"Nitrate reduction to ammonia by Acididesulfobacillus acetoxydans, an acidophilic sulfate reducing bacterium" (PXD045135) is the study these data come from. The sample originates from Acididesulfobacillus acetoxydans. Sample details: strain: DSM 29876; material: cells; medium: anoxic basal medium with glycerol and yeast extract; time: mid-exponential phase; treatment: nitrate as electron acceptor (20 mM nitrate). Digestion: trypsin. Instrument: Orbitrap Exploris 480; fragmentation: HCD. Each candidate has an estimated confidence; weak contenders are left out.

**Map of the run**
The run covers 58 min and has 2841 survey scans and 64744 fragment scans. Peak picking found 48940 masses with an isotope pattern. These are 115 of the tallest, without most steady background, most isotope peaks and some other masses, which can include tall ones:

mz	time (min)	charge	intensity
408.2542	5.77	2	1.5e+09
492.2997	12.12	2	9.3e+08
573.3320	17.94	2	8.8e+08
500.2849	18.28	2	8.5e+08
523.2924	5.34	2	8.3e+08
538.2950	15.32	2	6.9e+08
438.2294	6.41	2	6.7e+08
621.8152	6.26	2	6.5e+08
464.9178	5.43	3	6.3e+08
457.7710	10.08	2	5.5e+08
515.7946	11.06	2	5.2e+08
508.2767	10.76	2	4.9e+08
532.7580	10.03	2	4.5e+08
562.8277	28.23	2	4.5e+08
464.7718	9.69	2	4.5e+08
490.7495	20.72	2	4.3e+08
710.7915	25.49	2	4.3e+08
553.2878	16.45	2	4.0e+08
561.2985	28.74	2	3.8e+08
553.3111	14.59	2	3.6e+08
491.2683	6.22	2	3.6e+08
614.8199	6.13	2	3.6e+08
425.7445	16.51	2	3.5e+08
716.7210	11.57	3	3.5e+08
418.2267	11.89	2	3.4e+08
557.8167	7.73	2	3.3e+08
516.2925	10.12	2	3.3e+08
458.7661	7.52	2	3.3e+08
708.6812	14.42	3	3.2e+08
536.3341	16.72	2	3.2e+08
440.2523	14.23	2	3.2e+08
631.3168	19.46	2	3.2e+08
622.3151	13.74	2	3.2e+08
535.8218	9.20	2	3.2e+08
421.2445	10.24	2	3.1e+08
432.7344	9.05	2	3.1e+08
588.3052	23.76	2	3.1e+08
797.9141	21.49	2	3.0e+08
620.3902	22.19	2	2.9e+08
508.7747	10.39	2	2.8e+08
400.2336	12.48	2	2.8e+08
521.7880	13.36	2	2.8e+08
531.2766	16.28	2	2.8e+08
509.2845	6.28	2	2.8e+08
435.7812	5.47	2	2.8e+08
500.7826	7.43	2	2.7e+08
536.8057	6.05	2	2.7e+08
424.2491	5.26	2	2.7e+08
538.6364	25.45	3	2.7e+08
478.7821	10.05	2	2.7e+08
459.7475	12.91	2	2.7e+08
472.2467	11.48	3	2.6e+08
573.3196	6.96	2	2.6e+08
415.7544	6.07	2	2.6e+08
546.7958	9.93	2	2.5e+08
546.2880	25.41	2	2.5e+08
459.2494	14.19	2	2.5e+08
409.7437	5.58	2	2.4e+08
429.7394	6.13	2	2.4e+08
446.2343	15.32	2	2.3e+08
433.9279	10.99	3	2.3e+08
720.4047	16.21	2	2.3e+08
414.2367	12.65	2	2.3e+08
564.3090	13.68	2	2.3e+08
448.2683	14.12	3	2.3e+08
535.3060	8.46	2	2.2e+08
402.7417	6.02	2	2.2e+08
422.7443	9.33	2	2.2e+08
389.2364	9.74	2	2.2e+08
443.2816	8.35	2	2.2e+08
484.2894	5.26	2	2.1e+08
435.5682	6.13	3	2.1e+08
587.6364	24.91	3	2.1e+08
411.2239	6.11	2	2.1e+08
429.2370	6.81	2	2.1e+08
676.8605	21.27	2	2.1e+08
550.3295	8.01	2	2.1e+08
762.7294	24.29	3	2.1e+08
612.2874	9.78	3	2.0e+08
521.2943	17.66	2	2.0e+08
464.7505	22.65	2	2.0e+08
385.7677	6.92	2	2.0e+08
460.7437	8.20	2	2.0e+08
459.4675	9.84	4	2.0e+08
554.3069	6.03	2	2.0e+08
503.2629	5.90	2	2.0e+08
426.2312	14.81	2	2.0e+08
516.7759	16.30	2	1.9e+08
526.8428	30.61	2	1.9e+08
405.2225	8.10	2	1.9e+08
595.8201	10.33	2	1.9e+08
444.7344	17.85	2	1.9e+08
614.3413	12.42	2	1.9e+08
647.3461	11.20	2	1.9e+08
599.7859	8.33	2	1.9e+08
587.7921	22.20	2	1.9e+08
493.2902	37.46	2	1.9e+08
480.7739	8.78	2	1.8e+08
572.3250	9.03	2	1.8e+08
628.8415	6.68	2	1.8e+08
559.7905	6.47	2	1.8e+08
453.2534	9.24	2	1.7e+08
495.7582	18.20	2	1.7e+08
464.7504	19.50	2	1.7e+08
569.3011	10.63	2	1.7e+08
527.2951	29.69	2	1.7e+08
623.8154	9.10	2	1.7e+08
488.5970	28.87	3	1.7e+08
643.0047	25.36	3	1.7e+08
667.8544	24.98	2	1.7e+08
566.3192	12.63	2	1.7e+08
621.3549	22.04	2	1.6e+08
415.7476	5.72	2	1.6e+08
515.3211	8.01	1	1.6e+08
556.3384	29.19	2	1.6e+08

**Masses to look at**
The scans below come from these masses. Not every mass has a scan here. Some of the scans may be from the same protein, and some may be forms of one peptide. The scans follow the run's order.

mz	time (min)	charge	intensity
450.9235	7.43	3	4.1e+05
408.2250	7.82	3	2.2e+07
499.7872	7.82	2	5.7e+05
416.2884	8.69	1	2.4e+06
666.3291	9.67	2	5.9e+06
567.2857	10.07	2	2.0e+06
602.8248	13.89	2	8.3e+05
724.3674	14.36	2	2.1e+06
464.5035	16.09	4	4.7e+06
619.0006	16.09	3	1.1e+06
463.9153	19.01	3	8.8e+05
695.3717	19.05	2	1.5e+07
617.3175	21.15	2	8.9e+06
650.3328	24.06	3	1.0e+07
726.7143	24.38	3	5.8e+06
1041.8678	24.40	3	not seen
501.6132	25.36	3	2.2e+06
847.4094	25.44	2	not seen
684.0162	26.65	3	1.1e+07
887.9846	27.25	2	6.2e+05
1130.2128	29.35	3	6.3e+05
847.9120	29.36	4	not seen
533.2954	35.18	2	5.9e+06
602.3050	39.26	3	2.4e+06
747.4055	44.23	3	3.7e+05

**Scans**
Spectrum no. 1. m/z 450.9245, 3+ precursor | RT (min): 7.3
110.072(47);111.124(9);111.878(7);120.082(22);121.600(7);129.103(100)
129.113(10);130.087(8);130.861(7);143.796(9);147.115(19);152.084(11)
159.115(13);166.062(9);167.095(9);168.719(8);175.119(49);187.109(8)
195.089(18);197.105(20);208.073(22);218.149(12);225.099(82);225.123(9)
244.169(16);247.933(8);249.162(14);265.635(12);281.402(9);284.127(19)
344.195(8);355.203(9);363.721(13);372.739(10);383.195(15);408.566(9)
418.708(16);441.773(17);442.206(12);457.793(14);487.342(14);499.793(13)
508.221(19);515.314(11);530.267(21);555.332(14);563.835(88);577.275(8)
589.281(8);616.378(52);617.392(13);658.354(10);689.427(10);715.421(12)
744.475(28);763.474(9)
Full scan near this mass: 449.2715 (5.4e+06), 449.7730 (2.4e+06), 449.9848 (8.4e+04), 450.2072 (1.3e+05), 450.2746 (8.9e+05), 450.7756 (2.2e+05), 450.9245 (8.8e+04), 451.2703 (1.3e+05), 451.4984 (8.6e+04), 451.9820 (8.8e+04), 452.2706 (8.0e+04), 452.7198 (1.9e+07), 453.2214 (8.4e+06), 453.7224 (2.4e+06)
Ions assigned: 147.115 y1, 487.342 y4, 244.169 y4^2, 616.378 y5, 744.475 y6, 372.739 y6^2, 457.793 y8^2, 515.314 y9^2, 563.835 y10^2, 225.099 b2, 508.221 b5, 129.103 y1-H2O, 130.087 y1-NH3, 589.281 b6-H2O, 197.105 a2, 284.127 int(PDA), 383.195 int(PDAV), 110.072 imm(H), 129.113 imm(R)
Proposed peptide: SHPDAVKEALRK
Confidence: very high
From: Serine--tRNA ligase (serS, A0A8S0W1T1)

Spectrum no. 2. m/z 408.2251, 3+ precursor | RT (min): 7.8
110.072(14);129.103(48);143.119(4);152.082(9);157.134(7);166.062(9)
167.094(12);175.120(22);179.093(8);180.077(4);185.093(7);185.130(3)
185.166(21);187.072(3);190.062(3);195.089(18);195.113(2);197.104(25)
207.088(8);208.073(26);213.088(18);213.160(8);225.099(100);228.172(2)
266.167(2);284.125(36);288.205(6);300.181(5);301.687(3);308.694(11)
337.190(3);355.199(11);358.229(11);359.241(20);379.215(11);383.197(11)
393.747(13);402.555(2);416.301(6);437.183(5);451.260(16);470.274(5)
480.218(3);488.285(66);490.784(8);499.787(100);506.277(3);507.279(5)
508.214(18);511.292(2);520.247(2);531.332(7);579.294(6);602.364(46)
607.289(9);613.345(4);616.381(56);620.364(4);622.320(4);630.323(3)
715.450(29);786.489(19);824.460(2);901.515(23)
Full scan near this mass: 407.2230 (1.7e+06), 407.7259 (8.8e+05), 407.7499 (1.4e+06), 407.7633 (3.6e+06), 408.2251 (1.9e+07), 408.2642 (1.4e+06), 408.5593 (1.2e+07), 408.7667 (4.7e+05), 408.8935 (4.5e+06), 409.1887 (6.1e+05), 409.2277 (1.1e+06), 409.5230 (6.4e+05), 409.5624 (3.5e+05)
Relative to scan 1, this peptide measures about 128.10 Da lighter. The peaks in common include that scan's b2 and b5. Moved by the same mass, divided by the ion's charge: scan 1's y4 to 359.241 (y3 here), y5 to 488.285 (y4 here), y6 to 616.381 (y5 here), y6^2 to 308.694 (y5^2 here), y8^2 to 393.747 (y7^2 here).
Ions assigned: 175.120 y1, 288.205 y2, 359.241 y3, 488.285 y4, 616.381 y5, 308.694 y5^2, 715.450 y6, 358.229 y6^2, 786.489 y7, 393.747 y7^2, 901.515 y8, 451.260 y8^2, 499.787 y9^2, 379.215 y10^3, 225.099 b2, 437.183 b4, 508.214 b5, 607.289 b6, 470.274 y4-H2O, 300.181 y5-NH3^2, 490.784 y9-H2O^2, 207.088 b2-H2O, 197.104 a2, 579.294 a6, 157.134 int(AL-CO), 185.093 int(PD-CO), 185.130 int(AL), 187.072 int(DA), 213.088 int(PD), 228.172 int(VK), 284.125 int(PDA), 383.197 int(PDAV), 511.292 int(PDAVK), 110.072 imm(H)
Proposed peptide: SHPDAVKEALR
Confidence: very high
From: Serine--tRNA ligase (serS, A0A8S0W1T1)

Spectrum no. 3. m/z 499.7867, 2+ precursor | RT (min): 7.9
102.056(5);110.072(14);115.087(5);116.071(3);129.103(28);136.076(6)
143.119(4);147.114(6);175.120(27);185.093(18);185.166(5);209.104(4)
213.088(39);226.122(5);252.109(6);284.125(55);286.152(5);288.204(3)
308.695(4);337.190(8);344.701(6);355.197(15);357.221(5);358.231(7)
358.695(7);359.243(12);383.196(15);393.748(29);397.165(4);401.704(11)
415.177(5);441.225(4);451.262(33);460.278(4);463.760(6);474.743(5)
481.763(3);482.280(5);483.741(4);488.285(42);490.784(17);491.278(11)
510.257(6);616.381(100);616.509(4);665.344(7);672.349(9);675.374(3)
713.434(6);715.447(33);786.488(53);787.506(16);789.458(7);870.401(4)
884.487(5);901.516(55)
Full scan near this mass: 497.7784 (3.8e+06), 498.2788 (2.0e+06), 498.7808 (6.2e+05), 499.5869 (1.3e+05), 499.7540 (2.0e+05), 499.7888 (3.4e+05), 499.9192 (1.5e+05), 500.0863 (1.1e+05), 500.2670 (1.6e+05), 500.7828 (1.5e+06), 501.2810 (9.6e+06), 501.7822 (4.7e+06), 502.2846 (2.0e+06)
Compared with scan 2, the neutral mass is about 224.09 Da lighter. The two peak together, so the shorter may have broken off the longer in the ion source. The peaks in common include that scan's y5, y5^2, y6, y6^2, y7, y7^2, y8 and y8^2. Shifted by that mass: that scan's b4 to 213.088 (b2 here), b5 to 284.125 (b3 here), b6 to 383.196 (b4 here).
Ions assigned: 175.120 y1, 288.204 y2, 359.243 y3, 488.285 y4, 616.381 y5, 308.695 y5^2, 715.447 y6, 358.231 y6^2, 786.488 y7, 393.748 y7^2, 901.516 y8, 451.262 y8^2, 213.088 b2, 284.125 b3, 383.196 b4, 884.487 y8-NH3, 185.093 a2, 355.197 a4, 490.784 parent-H2O^2, 491.278 parent-NH3^2, 102.056 imm(E)
Proposed peptide: PDAVKEALR
Confidence: very high
From: Serine--tRNA ligase (serS, A0A8S0W1T1)

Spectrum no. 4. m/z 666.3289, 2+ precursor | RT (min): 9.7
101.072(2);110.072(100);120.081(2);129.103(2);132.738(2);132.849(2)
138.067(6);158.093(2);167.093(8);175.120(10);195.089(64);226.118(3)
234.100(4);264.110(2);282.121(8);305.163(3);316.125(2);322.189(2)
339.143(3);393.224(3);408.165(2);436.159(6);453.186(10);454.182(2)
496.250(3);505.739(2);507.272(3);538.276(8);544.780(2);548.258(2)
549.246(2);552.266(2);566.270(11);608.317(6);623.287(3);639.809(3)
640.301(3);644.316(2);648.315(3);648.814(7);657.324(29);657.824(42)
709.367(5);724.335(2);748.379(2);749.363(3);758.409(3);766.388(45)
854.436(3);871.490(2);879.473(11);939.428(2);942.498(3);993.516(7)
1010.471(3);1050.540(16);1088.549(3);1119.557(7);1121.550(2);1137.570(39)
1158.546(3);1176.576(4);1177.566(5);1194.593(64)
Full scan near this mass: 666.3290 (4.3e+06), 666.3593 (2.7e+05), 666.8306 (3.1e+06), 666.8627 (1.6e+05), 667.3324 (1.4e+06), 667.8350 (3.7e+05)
Ions assigned: 175.120 y1, 322.189 y2, 393.224 y3, 507.272 y4, 608.317 y5, 709.367 y6, 766.388 y7, 879.473 y8, 993.516 y9, 1050.540 y10, 1137.570 y11, 1194.593 y12, 195.089 b2, 282.121 b3, 339.143 b4, 453.186 b5, 566.270 b6, 623.287 b7, 724.335 b8, 939.428 b10, 1010.471 b11, 505.739 b11^2, 158.093 y1-NH3, 305.163 y2-NH3, 748.379 y7-H2O, 749.363 y7-NH3, 1119.557 y11-H2O, 1176.576 y12-H2O, 1177.566 y12-NH3, 264.110 b3-H2O, 436.159 b5-NH3, 548.258 b6-H2O, 549.246 b6-NH3, 167.093 a2, 538.276 a6, 657.324 parent-H2O^2, 316.125 int(GSGN), 110.072 imm(H), 120.081 imm(F), 657.824 parent-H2O^2 13C
Proposed peptide: HGSGNIGTTNAFR
Confidence: very high
From: Glycerol-3-phosphate acyltransferase (plsY, A0A8S0XY17)

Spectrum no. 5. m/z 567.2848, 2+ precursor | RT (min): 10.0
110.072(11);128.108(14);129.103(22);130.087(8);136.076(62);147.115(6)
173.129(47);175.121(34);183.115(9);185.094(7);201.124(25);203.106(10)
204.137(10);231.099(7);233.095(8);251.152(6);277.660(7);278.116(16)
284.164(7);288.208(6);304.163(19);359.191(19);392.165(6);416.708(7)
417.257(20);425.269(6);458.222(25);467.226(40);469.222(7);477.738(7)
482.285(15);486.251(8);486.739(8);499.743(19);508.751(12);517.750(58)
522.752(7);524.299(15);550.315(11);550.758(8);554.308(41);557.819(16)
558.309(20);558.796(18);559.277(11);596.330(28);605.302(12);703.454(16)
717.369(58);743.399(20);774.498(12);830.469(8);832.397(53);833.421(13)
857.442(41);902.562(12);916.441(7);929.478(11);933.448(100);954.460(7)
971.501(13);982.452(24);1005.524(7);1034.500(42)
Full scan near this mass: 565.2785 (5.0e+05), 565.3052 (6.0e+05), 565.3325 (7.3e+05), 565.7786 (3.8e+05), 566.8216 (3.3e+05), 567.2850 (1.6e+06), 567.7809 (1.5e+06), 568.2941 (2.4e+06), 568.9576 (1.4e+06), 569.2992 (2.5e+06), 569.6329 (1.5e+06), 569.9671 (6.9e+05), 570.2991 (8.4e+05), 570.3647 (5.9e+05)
Ions assigned: 175.121 y1, 304.163 y2, 554.308 y4, 277.660 y4^2, 717.369 y5, 359.191 y5^2, 832.397 y6, 416.708 y6^2, 933.448 y7, 467.226 y7^2, 1034.500 y8, 517.750 y8^2, 201.124 b2, 458.222 y7-H2O^2, 508.751 y8-H2O^2, 183.115 b2-H2O, 284.164 b3-H2O, 173.129 a2, 185.094 int(TT-H2O), 203.106 int(TT), 251.152 int(HI), 110.072 imm(H), 136.076 imm(Y)
Proposed peptide: VTTDYHIER
Confidence: very high
From: Hydantoin utilization protein A (DEACI_1481, A0A8S0W2N5)

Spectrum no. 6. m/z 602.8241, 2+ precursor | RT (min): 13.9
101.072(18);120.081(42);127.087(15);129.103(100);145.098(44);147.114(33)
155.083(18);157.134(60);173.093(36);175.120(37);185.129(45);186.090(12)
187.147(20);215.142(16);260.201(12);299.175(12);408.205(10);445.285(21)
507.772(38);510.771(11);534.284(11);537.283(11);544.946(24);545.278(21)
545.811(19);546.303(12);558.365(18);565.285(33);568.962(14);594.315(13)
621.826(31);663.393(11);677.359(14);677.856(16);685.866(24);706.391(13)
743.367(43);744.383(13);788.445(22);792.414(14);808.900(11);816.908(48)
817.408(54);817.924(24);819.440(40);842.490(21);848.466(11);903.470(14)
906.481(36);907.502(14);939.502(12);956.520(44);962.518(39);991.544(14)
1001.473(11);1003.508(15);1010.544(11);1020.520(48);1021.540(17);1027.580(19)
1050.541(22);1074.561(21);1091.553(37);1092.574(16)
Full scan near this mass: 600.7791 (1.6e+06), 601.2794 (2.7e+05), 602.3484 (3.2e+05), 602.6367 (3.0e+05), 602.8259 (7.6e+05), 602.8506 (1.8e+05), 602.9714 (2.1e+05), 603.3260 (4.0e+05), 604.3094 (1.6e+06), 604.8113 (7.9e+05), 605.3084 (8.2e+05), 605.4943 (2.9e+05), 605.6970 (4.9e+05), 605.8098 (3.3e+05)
Ions assigned: 147.114 y1, 260.201 y2, 445.285 y4, 558.365 y5, 819.440 y7, 906.481 y8, 1020.520 y9, 510.771 y9^2, 1091.553 y10, 185.129 b2, 299.175 b3, 129.103 y1-H2O, 956.520 y9-CH4SO, 1003.508 y9-NH3, 537.283 y10-H2O^2, 157.134 a2, 594.315 parent-NH3^2
Proposed peptide: IANSNM(+15.99)LNALK
Confidence: very high
From: Hydantoin utilization protein A (DEACI_1481, A0A8S0W2N5)

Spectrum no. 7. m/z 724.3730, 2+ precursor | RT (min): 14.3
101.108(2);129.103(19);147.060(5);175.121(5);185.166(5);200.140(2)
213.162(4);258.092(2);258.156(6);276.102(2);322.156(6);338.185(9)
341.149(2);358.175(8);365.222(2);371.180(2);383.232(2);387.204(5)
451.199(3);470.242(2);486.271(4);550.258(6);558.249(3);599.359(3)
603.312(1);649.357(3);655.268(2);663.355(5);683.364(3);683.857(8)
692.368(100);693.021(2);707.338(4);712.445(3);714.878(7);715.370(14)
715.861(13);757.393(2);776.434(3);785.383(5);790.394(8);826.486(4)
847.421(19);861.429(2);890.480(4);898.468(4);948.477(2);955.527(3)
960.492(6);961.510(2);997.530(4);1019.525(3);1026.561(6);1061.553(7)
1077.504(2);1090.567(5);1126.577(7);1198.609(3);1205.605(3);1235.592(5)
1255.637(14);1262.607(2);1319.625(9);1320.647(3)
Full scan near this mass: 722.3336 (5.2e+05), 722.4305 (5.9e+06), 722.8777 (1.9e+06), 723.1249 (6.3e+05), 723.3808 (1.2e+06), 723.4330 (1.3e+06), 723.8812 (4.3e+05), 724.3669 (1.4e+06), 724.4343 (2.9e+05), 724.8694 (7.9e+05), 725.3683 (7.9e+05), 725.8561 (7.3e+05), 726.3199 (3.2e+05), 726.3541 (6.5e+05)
Ions assigned: 175.121 y1, 322.156 y2, 451.199 y3, 550.258 y4, 663.355 y5, 776.434 y6, 890.480 y7, 1019.525 y8, 1090.567 y9, 1205.605 y10, 1262.607 y11, 1319.625 y12, 358.175 b4, 558.249 b6, 785.383 b8, 898.468 b9, 997.530 b10, 1126.577 b11, 258.156 y2-CH4SO, 486.271 y4-CH4SO, 826.486 y7-CH4SO, 955.527 y8-CH4SO, 1026.561 y9-CH4SO, 1198.609 y11-CH4SO, 1255.637 y12-CH4SO, 341.149 b4-NH3, 655.268 b7-NH3, 101.108 a1, 692.368 parent-CH4SO^2, 715.370 parent-H2O^2, 715.861 parent-NH3^2
Proposed peptide: KGGDAENLIVEM(+15.99)R
Confidence: very high
From: Serine--tRNA ligase (serS, A0A8S0W1T1)

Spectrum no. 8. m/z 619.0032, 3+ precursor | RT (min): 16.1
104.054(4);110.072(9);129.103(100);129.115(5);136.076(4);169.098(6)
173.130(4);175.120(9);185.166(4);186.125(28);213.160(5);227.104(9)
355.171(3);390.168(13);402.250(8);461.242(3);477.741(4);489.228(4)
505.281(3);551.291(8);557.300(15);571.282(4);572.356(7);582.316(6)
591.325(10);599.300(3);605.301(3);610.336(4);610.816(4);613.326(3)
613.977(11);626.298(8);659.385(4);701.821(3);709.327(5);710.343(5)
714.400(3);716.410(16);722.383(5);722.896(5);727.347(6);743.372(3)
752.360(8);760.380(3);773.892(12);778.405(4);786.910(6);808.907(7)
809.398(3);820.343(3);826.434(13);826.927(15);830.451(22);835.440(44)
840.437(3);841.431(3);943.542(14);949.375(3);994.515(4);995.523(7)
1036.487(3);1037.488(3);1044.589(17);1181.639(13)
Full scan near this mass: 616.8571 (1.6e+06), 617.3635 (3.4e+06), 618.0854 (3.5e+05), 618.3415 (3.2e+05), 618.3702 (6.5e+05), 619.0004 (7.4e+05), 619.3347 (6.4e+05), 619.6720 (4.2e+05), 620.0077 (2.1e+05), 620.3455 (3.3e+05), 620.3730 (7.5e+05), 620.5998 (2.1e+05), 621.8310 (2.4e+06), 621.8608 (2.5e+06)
Ions assigned: 175.120 y1, 402.250 y4, 572.356 y6, 659.385 y7, 716.410 y8, 830.451 y9, 943.542 y10, 1044.589 y11, 1181.639 y12, 591.325 y12^2, 722.383 y14^2, 786.910 y15^2, 835.440 y16^2, 186.125 b2, 582.316 y12-H2O^2, 778.405 y15-NH3^2, 826.434 y16-H2O^2, 826.927 y16-NH3^2, 169.098 b2-NH3, 613.326 parent-NH3^3, 227.104 int(PE), 390.168 int(PEY), 626.298 int(PEYVH), 727.347 int(PEYVHT), 110.072 imm(H), 129.115 imm(R), 136.076 imm(Y)
Proposed peptide: GKPEYVHTLNGSGLAVGR
Confidence: very high
From: Serine--tRNA ligase (serS, A0A8S0W1T1)

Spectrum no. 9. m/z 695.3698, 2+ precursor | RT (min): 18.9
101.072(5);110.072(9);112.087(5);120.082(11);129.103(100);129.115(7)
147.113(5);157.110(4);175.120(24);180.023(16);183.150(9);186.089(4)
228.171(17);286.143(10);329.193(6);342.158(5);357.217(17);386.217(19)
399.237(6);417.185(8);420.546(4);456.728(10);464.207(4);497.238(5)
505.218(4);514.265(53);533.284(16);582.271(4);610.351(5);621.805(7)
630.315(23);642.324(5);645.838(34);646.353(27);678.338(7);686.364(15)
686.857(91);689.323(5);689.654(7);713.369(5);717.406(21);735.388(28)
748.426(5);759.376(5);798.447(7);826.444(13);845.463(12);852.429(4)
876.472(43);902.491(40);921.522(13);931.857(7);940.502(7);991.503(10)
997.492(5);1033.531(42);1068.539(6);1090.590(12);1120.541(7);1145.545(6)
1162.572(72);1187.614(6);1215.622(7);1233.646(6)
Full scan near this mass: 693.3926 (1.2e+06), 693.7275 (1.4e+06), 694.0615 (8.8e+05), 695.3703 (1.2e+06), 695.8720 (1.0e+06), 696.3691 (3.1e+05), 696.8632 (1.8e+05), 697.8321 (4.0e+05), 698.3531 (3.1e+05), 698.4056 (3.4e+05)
Ions assigned: 175.120 y1, 748.426 y6, 876.472 y7, 991.503 y8, 1120.541 y9, 1233.646 y10, 399.237 b3, 514.265 b4, 642.324 b5, 713.369 b6, 826.444 b7, 940.502 b8, 1068.539 b9, 1215.622 b10, 157.110 y1-H2O, 497.238 b4-NH3, 129.115 a1, 798.447 a7, 686.364 parent-H2O^2, 686.857 parent-NH3^2, 101.072 imm(Q), 112.087 imm(R-NH3), 120.082 imm(F)
Proposed peptide: RLEDQALNQFR
Confidence: very high
From: Hydantoin utilization protein A (DEACI_1481, A0A8S0W2N5)
Probable co-eluting peptide: VKEMGQALFGPGR (2+), giving 228.171 b2, 329.193 y3, 357.217 b3, 386.217 y4, 533.284 y5, 717.406 y7, 845.463 y8, 902.491 y9, 1033.531 y10, 1162.572 y11

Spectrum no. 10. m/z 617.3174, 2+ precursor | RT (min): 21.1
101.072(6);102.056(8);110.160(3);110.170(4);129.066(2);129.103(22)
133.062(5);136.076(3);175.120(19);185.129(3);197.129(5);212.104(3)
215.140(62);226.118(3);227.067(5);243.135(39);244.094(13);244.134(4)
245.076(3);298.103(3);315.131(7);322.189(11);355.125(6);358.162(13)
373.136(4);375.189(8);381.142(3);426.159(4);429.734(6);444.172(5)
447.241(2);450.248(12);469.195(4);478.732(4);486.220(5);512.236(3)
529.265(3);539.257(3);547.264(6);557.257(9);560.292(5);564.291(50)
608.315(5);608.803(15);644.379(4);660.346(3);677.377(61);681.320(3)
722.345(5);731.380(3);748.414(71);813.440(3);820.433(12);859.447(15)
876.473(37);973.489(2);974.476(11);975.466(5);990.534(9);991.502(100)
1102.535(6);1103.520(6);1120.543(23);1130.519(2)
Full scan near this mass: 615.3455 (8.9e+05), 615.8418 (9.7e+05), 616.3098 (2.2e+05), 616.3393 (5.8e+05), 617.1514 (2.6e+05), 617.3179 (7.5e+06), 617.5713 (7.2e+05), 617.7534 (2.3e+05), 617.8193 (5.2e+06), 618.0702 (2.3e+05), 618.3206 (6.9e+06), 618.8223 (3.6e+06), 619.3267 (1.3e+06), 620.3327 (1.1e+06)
Compared with scan 9, this peptide measures about 156.10 Da lighter. Recurring here: that scan's y1, y6, y7, y8 and y9. Shifted by that mass: that scan's b3 to 243.135 (b2 here), b4 to 358.162 (b3 here), b5 to 486.220 (b4 here), b6 to 557.257 (b5 here).
Ions assigned: 175.120 y1, 322.189 y2, 450.248 y3, 564.291 y4, 677.377 y5, 748.414 y6, 876.473 y7, 991.502 y8, 1120.543 y9, 243.135 b2, 358.162 b3, 486.220 b4, 557.257 b5, 547.264 y4-NH3, 660.346 y5-NH3, 731.380 y6-NH3, 859.447 y7-NH3, 973.489 y8-H2O, 974.476 y8-NH3, 1102.535 y9-H2O, 1103.520 y9-NH3, 469.195 b4-NH3, 215.140 a2, 529.265 a5, 608.315 parent-H2O^2, 608.803 parent-NH3^2, 185.129 int(AL), 227.067 int(ED-H2O), 244.094 int(DQ), 245.076 int(ED), 315.131 int(DQA), 355.125 int(EDQ-H2O), 373.136 int(EDQ), 444.172 int(EDQA), 101.072 imm(Q), 102.056 imm(E)
Proposed peptide: LEDQALNQFR
Confidence: very high
From: Hydantoin utilization protein A (DEACI_1481, A0A8S0W2N5)

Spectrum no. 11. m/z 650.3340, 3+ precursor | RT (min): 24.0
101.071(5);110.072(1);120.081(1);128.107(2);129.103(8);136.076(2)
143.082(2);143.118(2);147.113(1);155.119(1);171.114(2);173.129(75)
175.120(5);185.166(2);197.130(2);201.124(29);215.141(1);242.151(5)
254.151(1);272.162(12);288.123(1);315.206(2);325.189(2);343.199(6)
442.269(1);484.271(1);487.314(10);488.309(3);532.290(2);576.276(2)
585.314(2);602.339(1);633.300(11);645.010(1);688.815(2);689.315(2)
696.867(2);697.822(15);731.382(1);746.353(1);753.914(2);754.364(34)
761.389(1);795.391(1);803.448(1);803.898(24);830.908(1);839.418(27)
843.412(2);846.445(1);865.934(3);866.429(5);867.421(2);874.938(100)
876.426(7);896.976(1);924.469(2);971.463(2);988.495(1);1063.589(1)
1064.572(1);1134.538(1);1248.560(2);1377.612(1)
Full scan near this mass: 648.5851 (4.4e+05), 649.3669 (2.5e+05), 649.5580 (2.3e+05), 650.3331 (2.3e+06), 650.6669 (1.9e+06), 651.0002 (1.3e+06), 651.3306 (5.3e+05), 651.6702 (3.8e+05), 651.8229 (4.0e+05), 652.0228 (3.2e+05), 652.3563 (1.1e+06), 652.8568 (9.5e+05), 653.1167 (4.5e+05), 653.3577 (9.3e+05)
Ions assigned: 175.120 y1, 487.314 y4, 602.339 y5, 731.382 y6, 576.276 y9^2, 633.300 y10^2, 697.822 y11^2, 754.364 y12^2, 803.898 y13^2, 839.418 y14^2, 874.938 y15^2, 924.469 y16^2, 201.124 b2, 272.162 b3, 343.199 b4, 442.269 b5, 585.314 y5-NH3, 971.463 y8-NH3, 1248.560 y10-NH3, 1377.612 y11-NH3, 688.815 y11-H2O^2, 689.315 y11-NH3^2, 795.391 y13-NH3^2, 830.908 y14-NH3^2, 865.934 y15-H2O^2, 866.429 y15-NH3^2, 254.151 b3-H2O, 325.189 b4-H2O, 173.129 a2, 315.206 a4, 143.082 int(AA), 143.118 int(VA-CO), 171.114 int(VA), 242.151 int(VAA), 101.071 imm(Q), 136.076 imm(Y)
Proposed peptide: TVAAVLENYQEEDGRVR
Confidence: very high
From: Serine--tRNA ligase (serS, A0A8S0W1T1)

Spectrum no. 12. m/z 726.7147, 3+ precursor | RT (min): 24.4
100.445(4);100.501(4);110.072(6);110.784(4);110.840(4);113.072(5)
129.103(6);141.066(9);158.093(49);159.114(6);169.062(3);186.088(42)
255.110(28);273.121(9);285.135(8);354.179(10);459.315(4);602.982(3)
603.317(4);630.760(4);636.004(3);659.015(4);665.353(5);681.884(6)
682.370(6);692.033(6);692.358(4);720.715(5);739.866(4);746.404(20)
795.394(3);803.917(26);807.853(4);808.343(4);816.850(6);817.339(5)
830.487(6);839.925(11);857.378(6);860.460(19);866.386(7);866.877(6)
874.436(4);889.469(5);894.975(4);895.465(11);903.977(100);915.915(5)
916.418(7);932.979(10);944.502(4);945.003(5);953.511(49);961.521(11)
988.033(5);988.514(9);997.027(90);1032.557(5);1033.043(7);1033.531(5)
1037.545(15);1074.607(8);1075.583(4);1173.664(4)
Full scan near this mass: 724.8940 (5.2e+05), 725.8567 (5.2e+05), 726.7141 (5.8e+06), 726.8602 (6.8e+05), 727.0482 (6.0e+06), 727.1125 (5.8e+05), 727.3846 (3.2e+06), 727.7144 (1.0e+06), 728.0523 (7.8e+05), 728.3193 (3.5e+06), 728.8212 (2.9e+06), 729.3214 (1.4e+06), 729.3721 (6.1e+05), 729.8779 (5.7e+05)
Ions assigned: 459.315 y3, 681.884 y10^2, 746.404 y11^2, 803.917 y12^2, 860.460 y13^2, 903.977 y14^2, 953.511 y15^2, 997.027 y16^2, 186.088 b2, 273.121 b3, 129.103 y1-H2O, 894.975 y14-H2O^2, 895.465 y14-NH3^2, 944.502 y15-H2O^2, 945.003 y15-NH3^2, 988.514 y16-NH3^2, 169.062 b2-NH3, 255.110 b3-H2O, 354.179 b4-H2O, 158.093 a2, 720.715 parent-H2O^3
Proposed peptide: NASVSLDEFLQKEEERRK
Confidence: very high
From: Serine--tRNA ligase (serS, A0A8S0W1T1)

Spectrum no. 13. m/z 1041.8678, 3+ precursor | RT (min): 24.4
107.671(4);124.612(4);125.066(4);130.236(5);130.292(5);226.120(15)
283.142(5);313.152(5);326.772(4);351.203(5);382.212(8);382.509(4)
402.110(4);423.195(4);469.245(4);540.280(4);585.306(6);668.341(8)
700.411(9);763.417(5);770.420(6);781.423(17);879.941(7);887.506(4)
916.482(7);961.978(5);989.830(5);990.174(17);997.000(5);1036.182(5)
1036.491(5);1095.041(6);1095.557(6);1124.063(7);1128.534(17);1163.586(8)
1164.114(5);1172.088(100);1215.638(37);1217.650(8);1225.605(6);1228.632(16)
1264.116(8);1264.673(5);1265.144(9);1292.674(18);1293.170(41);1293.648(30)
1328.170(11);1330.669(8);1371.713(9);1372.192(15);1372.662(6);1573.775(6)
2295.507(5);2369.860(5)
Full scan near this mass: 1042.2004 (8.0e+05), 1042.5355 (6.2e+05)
Ions assigned: 700.411 y7, 916.482 y9, 1215.638 y12, 1330.669 y13, 1573.775 y16, 879.941 y18^2, 997.000 y20^2, 1095.041 y22^2, 1172.088 y24^2, 1228.632 y25^2, 1292.674 y27^2, 1328.170 y28^2, 1371.713 y29^2, 382.212 b4, 469.245 b5, 540.280 b6, 668.341 b8, 781.423 b9, 1163.586 y24-NH3^2, 763.417 b9-H2O, 1095.557 b24-H2O^2, 1036.182 parent-NH3^3, 226.120 int(PQ), 283.142 int(GPQ), 313.152 int(PQS), 351.203 int(PGPV), 585.306 int(PGPVAY), 1293.170 y27^2 13C
Proposed peptide: VGPQSAGALPGPVAYGKGGEDPTTTDANLVAGR
Confidence: high
From: Hydantoin utilization protein A (DEACI_1481, A0A8S0W2N5)

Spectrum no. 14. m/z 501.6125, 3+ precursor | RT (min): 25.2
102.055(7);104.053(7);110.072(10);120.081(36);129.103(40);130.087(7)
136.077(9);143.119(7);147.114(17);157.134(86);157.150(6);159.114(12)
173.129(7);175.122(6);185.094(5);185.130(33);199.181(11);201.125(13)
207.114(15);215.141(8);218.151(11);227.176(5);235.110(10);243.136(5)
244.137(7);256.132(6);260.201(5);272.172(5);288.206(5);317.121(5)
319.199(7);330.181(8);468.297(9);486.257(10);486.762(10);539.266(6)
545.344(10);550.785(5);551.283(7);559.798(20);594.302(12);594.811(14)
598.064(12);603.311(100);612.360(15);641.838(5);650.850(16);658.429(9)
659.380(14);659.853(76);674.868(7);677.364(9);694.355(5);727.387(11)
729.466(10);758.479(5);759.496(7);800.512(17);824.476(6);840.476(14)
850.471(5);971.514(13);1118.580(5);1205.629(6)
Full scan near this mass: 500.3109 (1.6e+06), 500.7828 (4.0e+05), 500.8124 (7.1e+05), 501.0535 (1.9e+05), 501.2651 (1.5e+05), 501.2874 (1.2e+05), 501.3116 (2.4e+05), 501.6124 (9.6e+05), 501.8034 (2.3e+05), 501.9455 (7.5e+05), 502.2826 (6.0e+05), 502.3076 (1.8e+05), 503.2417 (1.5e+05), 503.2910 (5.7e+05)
Ions assigned: 147.114 y1, 218.151 y2, 319.199 y3, 612.360 y5, 727.387 y6, 840.476 y7, 971.514 y8, 486.257 y8^2, 1118.580 y9, 559.798 y9^2, 603.311 y10^2, 659.853 y11^2, 185.130 b2, 129.103 y1-H2O, 130.087 y1-NH3, 201.125 y2-NH3, 550.785 y9-H2O^2, 551.283 y9-NH3^2, 594.302 y10-H2O^2, 650.850 y11-H2O^2, 157.134 a2, 199.181 int(LI-CO), 207.114 int(SF-CO), 227.176 int(LI), 235.110 int(SF), 104.053 imm(M), 110.072 imm(H), 120.081 imm(F), 486.762 y8^2 13C
Proposed peptide: ALISFMLDRHTAK
Confidence: very high
From: Serine--tRNA ligase (serS, A0A8S0W1T1)

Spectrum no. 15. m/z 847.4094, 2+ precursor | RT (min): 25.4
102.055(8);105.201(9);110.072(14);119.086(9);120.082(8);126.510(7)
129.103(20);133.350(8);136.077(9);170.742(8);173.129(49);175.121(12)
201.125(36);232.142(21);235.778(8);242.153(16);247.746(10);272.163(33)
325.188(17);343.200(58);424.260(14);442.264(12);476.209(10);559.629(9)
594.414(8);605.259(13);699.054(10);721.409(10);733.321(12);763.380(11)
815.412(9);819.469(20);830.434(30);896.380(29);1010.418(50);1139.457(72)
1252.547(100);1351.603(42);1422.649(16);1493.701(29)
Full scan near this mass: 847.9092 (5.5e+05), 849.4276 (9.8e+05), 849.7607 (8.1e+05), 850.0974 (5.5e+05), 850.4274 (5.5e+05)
Compared with scan 11, the neutral mass is about 255.18 Da lighter. The peaks in common include scan 11's b2, b3, b4, b5 and y1. Shifted by that mass: scan 11's y4 to 232.142 (y2 here), y6 to 476.209 (y4 here).
Ions assigned: 175.121 y1, 232.142 y2, 476.209 y4, 605.259 y5, 733.321 y6, 896.380 y7, 1010.418 y8, 1139.457 y9, 1252.547 y10, 1351.603 y11, 1422.649 y12, 1493.701 y13, 201.125 b2, 272.163 b3, 343.200 b4, 442.264 b5, 325.188 b4-H2O, 424.260 b5-H2O, 173.129 a2, 242.153 int(VAA), 102.055 imm(E), 136.077 imm(Y)
Proposed peptide: TVAAVLENYQEEDGR
Confidence: very high
From: Serine--tRNA ligase (serS, A0A8S0W1T1)

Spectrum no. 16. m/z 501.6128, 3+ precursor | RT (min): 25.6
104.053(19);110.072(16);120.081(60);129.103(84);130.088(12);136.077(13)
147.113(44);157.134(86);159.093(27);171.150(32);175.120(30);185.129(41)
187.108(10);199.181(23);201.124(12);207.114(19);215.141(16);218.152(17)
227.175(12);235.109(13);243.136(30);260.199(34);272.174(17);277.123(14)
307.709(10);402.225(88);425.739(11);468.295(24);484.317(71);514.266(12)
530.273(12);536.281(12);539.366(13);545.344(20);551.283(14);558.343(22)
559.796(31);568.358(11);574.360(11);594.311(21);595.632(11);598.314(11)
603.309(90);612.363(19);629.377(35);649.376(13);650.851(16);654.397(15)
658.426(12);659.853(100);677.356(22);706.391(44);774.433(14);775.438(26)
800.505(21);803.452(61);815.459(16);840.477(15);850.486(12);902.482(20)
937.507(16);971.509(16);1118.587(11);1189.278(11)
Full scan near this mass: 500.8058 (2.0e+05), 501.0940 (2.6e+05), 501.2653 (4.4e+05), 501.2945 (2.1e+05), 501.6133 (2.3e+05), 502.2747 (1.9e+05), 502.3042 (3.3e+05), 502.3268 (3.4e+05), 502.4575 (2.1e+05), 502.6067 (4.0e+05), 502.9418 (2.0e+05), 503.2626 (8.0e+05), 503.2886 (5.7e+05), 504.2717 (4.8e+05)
The same precursor as scan 14 and at about the same time. Shared peaks include that scan's y2, y5, y7, y8, y9, y9^2, y10^2 and y11^2.
Ions assigned: 147.113 y1, 218.152 y2, 612.363 y5, 840.477 y7, 971.509 y8, 1118.587 y9, 559.796 y9^2, 603.309 y10^2, 659.853 y11^2, 185.129 b2, 129.103 y1-H2O, 130.088 y1-NH3, 201.124 y2-NH3, 551.283 y9-NH3^2, 594.311 y10-H2O^2, 650.851 y11-H2O^2, 157.134 a2, 104.053 imm(M), 110.072 imm(H), 120.081 imm(F)
Proposed peptide: ALISFMLDRHTAK
Confidence: very high
From: Serine--tRNA ligase (serS, A0A8S0W1T1)

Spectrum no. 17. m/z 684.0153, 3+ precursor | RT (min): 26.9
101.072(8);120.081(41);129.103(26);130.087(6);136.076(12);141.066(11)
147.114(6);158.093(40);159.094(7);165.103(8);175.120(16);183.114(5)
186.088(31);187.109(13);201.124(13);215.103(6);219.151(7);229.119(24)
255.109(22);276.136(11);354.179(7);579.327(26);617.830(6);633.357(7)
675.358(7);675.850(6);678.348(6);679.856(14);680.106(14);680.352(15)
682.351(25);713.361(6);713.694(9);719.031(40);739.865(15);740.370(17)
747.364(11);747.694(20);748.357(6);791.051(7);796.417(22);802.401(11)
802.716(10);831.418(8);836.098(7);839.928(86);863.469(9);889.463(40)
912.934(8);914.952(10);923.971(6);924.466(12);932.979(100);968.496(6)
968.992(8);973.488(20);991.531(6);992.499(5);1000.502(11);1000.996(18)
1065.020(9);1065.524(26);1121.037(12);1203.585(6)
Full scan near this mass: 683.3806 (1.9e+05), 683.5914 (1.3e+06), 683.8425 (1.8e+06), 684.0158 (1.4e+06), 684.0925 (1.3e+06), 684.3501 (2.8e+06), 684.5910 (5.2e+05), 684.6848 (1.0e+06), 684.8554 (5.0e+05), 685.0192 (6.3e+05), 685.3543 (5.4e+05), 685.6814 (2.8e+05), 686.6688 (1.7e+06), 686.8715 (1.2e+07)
Compared with scan 12, this peptide measures about 128.10 Da lighter. Recurring here: scan 12's b2. Moved by the same mass, divided by the ion's charge: scan 12's y10^2 to 617.830 (y9^2 here), y11^2 to 682.351 (y10^2 here), y12^2 to 739.865 (y11^2 here), y13^2 to 796.417 (y12^2 here), y14^2 to 839.928 (y13^2 here).
Ions assigned: 175.120 y1, 617.830 y9^2, 682.351 y10^2, 739.865 y11^2, 796.417 y12^2, 839.928 y13^2, 889.463 y14^2, 932.979 y15^2, 968.496 y16^2, 186.088 b2, 831.418 y13-NH3^2, 923.971 y15-H2O^2, 924.466 y15-NH3^2, 255.109 b3-H2O, 354.179 b4-H2O, 158.093 a2, 183.114 int(SL-H2O), 187.109 int(SV), 201.124 int(SL), 229.119 int(LD), 101.072 imm(Q), 120.081 imm(F), 740.370 y11^2 13C, 968.992 y16^2 13C
Proposed peptide: NASVSLDEFLQKEEERR
Confidence: very high
From: Serine--tRNA ligase (serS, A0A8S0W1T1)

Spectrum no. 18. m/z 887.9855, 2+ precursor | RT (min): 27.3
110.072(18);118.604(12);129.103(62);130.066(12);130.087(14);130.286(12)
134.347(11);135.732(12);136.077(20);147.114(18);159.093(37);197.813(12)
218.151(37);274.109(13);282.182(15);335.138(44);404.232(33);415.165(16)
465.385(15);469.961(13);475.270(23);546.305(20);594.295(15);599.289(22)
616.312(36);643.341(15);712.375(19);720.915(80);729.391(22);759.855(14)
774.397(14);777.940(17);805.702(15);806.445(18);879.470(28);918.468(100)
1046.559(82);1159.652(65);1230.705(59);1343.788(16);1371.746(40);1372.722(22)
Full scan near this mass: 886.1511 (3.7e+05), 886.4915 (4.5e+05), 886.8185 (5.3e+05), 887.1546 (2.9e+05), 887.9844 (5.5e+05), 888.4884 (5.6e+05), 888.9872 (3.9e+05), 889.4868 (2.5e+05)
Ions assigned: 147.114 y1, 218.151 y2, 404.232 y3, 475.270 y4, 546.305 y5, 918.468 y9, 1046.559 y10, 1159.652 y11, 1230.705 y12, 1343.788 y13, 720.915 y14^2, 777.940 y15^2, 806.445 y16^2, 335.138 b3, 616.312 b6, 729.391 b7, 1371.746 b14, 129.103 y1-H2O, 130.087 y1-NH3, 415.165 b4-NH3, 599.289 b6-NH3, 712.375 b7-NH3, 879.470 parent-NH3^2, 282.182 int(PLA), 136.077 imm(Y), 159.093 imm(W)
Proposed peptide: YGNPLALKGSEVAAWAK
Confidence: very high
From: Cysteine-rich domain protein (DEACI_1099, A0A8S0XAX6)

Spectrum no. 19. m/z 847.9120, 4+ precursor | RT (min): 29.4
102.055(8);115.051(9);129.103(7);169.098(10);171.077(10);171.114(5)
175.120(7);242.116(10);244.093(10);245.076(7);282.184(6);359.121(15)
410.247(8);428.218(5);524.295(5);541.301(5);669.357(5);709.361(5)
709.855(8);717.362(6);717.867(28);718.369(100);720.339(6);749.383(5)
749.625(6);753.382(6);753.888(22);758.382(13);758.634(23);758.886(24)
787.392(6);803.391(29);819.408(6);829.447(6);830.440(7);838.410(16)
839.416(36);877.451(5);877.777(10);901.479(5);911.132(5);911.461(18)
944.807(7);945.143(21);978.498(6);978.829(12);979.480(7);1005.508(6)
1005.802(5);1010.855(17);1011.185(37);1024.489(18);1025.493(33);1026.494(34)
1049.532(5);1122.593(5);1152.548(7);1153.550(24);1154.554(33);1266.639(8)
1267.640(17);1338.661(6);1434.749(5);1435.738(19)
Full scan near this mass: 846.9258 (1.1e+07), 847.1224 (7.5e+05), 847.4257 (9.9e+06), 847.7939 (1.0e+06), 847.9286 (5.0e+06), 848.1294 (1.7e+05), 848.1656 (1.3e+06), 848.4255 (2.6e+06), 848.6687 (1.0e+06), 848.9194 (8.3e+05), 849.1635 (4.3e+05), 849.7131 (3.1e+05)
Ions assigned: 175.120 y1, 720.339 y6, 819.408 y7, 803.391 y14^2, 877.451 y24^3, 911.132 y25^3, 944.807 y26^3, 978.498 y27^3, 1010.855 y28^3, 115.051 b2, 244.093 b3, 359.121 b4, 1026.494 b21^2, 717.362 y12-H2O^2, 102.055 imm(E), 945.143 y26^3 13C, 978.829 y27^3 13C, 1011.185 y28^3 13C
Proposed peptide: GGEDPTTTDANLVAGRLDPGNFENKVDMEAVR
Confidence: high
From: Hydantoin utilization protein A (DEACI_1481, A0A8S0W2N5)
Probable co-eluting peptide: STAPALQWGYNSLER (2+), giving 428.218 b5, 541.301 b6, 669.357 b7, 838.410 y7, 1024.489 y8, 1152.548 y9

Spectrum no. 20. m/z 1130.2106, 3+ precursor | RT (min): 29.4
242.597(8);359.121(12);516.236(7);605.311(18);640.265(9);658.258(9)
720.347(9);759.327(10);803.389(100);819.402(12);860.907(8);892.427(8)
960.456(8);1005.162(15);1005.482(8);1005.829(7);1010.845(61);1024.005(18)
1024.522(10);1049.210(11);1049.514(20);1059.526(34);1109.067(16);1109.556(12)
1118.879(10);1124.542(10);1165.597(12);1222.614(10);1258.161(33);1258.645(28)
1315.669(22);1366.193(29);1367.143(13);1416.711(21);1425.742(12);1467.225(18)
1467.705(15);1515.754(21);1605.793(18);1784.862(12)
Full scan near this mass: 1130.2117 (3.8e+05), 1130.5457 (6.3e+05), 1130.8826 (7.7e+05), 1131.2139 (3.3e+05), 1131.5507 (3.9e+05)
The same neutral mass as scan 19, in a different charge state and at about the same time. Recurring here: scan 19's b4, y6, y7 and y14^2.
Ions assigned: 605.311 y5, 720.347 y6, 819.402 y7, 1605.793 y14, 803.389 y14^2, 860.907 y15^2, 1024.005 y18^2, 1059.526 y19^2, 1109.067 y20^2, 1165.597 y21^2, 1222.614 y22^2, 1258.161 y23^2, 1315.669 y24^2, 1366.193 y25^2, 1416.711 y26^2, 1467.225 y27^2, 1515.754 y28^2, 359.121 b4, 658.258 b7, 759.327 b8, 892.427 b18^2, 640.265 b7-H2O, 960.456 b20-H2O^2, 1124.542 parent-NH3^3, 516.236 int(PTTTD)
Proposed peptide: GGEDPTTTDANLVAGRLDPGNFENKVDMEAVR
Confidence: very high
From: Hydantoin utilization protein A (DEACI_1481, A0A8S0W2N5)

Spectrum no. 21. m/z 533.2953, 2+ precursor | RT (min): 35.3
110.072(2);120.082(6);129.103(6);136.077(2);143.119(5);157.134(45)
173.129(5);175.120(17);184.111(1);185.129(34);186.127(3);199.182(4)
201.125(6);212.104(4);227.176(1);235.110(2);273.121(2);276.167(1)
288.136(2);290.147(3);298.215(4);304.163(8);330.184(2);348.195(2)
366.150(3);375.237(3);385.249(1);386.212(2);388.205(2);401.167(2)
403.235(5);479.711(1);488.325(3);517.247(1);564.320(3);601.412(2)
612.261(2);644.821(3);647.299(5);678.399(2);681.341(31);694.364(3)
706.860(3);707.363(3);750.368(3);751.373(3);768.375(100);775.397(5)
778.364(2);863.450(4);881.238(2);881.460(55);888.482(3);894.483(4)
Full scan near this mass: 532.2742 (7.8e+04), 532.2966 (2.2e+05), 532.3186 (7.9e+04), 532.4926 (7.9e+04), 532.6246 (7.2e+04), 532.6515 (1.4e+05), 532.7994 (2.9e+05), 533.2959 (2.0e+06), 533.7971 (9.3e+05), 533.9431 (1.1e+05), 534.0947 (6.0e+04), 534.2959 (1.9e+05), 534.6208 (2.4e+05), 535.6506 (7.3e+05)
Relative to scan 14, the neutral mass is about 437.24 Da lighter. The peaks in common include scan 14's b2. Moved by the same mass: scan 14's y5 to 175.120 (y1 here), y6 to 290.147 (y2 here), y7 to 403.235 (y3 here), y9 to 681.341 (y5 here).
Ions assigned: 175.120 y1, 290.147 y2, 403.235 y3, 681.341 y5, 768.375 y6, 881.460 y7, 185.129 b2, 298.215 b3, 385.249 b4, 273.121 y2-NH3, 517.247 y4-NH3, 750.368 y6-H2O, 863.450 y7-H2O, 157.134 a2, 173.129 int(IS-CO), 199.182 int(LI-CO), 201.125 int(IS), 227.176 int(LI), 235.110 int(SF), 330.184 int(ISF-H2O), 348.195 int(ISF), 366.150 int(SFM), 120.082 imm(F)
Proposed peptide: ALISFMLDR
Confidence: very high
From: Serine--tRNA ligase (serS, A0A8S0W1T1)

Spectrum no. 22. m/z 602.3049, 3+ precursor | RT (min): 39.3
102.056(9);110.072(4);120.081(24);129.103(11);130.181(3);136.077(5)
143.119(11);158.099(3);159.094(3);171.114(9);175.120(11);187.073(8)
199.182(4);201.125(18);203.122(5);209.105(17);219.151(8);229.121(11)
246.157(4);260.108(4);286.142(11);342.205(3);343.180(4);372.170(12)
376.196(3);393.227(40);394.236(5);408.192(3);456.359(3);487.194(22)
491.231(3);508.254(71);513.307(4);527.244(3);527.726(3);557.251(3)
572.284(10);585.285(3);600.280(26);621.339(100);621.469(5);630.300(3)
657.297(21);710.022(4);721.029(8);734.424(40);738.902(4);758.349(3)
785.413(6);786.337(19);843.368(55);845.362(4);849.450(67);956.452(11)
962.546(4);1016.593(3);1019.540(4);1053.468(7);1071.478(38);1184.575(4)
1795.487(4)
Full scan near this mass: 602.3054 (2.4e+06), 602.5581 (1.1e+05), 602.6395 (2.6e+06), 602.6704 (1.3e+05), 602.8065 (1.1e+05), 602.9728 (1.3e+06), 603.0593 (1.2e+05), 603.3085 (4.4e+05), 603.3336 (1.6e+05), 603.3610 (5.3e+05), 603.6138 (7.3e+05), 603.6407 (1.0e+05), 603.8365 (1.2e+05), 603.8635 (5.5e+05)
Ions assigned: 175.120 y1, 246.157 y2, 393.227 y3, 508.254 y4, 621.339 y5, 734.424 y6, 849.450 y7, 962.546 y8, 209.105 b2, 372.170 b3, 487.194 b4, 600.280 b5, 657.297 b6, 786.337 b7, 843.368 b8, 956.452 b9, 1071.478 b10, 1184.575 b11, 376.196 y3-NH3, 491.231 y4-NH3, 1053.468 b10-H2O, 527.244 b10-H2O^2, 572.284 a5, 758.349 a7, 143.119 int(IG-CO), 171.114 int(IG), 187.073 int(GE), 201.125 int(DI-CO), 229.121 int(DI), 286.142 int(DIG), 342.205 int(LDI), 102.056 imm(E), 110.072 imm(H), 120.081 imm(F), 136.077 imm(Y)
Proposed peptide: AHYDIGEGLDILDFAR
Confidence: very high
From: Serine--tRNA ligase (serS, A0A8S0W1T1)

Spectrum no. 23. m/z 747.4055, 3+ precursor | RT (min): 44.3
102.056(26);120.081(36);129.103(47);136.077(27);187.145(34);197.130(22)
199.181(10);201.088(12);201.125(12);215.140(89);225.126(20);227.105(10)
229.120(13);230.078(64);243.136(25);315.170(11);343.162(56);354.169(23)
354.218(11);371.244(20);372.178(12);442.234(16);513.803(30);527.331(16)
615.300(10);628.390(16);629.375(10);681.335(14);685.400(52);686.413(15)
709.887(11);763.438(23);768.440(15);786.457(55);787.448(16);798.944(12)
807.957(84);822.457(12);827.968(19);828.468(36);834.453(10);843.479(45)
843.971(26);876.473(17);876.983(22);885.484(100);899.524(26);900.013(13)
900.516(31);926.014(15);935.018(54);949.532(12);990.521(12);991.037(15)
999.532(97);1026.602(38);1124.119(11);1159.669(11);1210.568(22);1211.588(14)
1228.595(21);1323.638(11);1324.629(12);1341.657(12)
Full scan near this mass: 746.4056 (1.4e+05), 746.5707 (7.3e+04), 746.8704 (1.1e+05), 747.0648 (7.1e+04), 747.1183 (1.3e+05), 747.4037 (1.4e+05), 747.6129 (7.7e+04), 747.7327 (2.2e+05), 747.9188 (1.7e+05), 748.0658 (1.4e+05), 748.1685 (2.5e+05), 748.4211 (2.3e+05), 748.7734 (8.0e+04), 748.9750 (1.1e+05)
Ions assigned: 371.244 y3, 527.331 y5, 628.390 y6, 685.400 y7, 786.457 y8, 899.524 y9, 763.438 y14^2, 827.968 y15^2, 885.484 y16^2, 935.018 y17^2, 999.532 y18^2, 243.136 b2, 372.178 b3, 1228.595 b10, 1341.657 b11, 354.218 y3-NH3, 768.440 y8-H2O, 876.473 y16-H2O^2, 876.983 y16-NH3^2, 926.014 y17-H2O^2, 990.521 y18-H2O^2, 991.037 y18-NH3^2, 225.126 b2-H2O, 354.169 b3-H2O, 1210.568 b10-H2O, 1323.638 b11-H2O, 1324.629 b11-NH3, 102.056 a1, 215.140 a2, 197.130 int(VP), 201.125 int(EV-CO), 229.120 int(EV), 315.170 int(GTGV), 828.468 y15^2 13C
Proposed peptide: ELEVDEEIRDILTGTGVPVR
Confidence: very high
From: Cysteine-rich domain protein (DEACI_1099, A0A8S0XAX6)

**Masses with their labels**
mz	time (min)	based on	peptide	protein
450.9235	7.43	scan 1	SHPDAVKEALRK	serS
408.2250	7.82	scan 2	SHPDAVKEALR	serS
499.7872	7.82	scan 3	PDAVKEALR	serS
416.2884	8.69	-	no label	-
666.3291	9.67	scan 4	HGSGNIGTTNAFR	plsY
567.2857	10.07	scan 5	VTTDYHIER	Hydantoin utilization protein A (A0A8S0W2N5)
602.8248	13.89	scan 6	IANSNM(+15.99)LNALK	Hydantoin utilization protein A (A0A8S0W2N5)
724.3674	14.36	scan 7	KGGDAENLIVEM(+15.99)R	serS
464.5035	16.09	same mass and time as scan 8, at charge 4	GKPEYVHTLNGSGLAVGR	serS
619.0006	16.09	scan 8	GKPEYVHTLNGSGLAVGR	serS
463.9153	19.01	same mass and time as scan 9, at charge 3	RLEDQALNQFR	Hydantoin utilization protein A (A0A8S0W2N5)
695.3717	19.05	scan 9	RLEDQALNQFR	Hydantoin utilization protein A (A0A8S0W2N5)
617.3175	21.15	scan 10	LEDQALNQFR	Hydantoin utilization protein A (A0A8S0W2N5)
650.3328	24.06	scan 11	TVAAVLENYQEEDGRVR	serS
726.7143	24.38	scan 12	NASVSLDEFLQKEEERRK	serS
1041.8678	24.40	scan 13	VGPQSAGALPGPVAYGKGGEDPTTTDANLVAGR	Hydantoin utilization protein A (A0A8S0W2N5)
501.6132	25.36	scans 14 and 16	ALISFMLDRHTAK	serS
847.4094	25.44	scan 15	TVAAVLENYQEEDGR	serS
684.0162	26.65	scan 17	NASVSLDEFLQKEEERR	serS
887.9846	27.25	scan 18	YGNPLALKGSEVAAWAK	Cysteine-rich domain protein (A0A8S0XAX6)
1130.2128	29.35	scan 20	GGEDPTTTDANLVAGRLDPGNFENKVDMEAVR	Hydantoin utilization protein A (A0A8S0W2N5)
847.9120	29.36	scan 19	GGEDPTTTDANLVAGRLDPGNFENKVDMEAVR	Hydantoin utilization protein A (A0A8S0W2N5)
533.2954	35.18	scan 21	ALISFMLDR	serS
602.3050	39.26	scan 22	AHYDIGEGLDILDFAR	serS
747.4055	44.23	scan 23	ELEVDEEIRDILTGTGVPVR	Cysteine-rich domain protein (A0A8S0XAX6)

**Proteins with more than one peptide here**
- Scans 1, 2, 3, 7, 8, 11, 12, 14, 15, 16, 17, 21 and 22: 12 peptides of Serine--tRNA ligase (serS, A0A8S0W1T1). These scans cover residues 9-20, 22-39, 64-76, 138-153, 175-187 and 372-406 of its 421 residues.
- Scans 5, 6, 9, 10, 13, 19 and 20: 6 peptides of Hydantoin utilization protein A (DEACI_1481, A0A8S0W2N5). These scans cover residues 298-306, 343-391, 416-426 and 509-519 of its 680 residues.
- Scans 18 and 23: 2 peptides of Cysteine-rich domain protein (DEACI_1099, A0A8S0XAX6). These scans cover residues 21-37 and 229-248 of its 327 residues.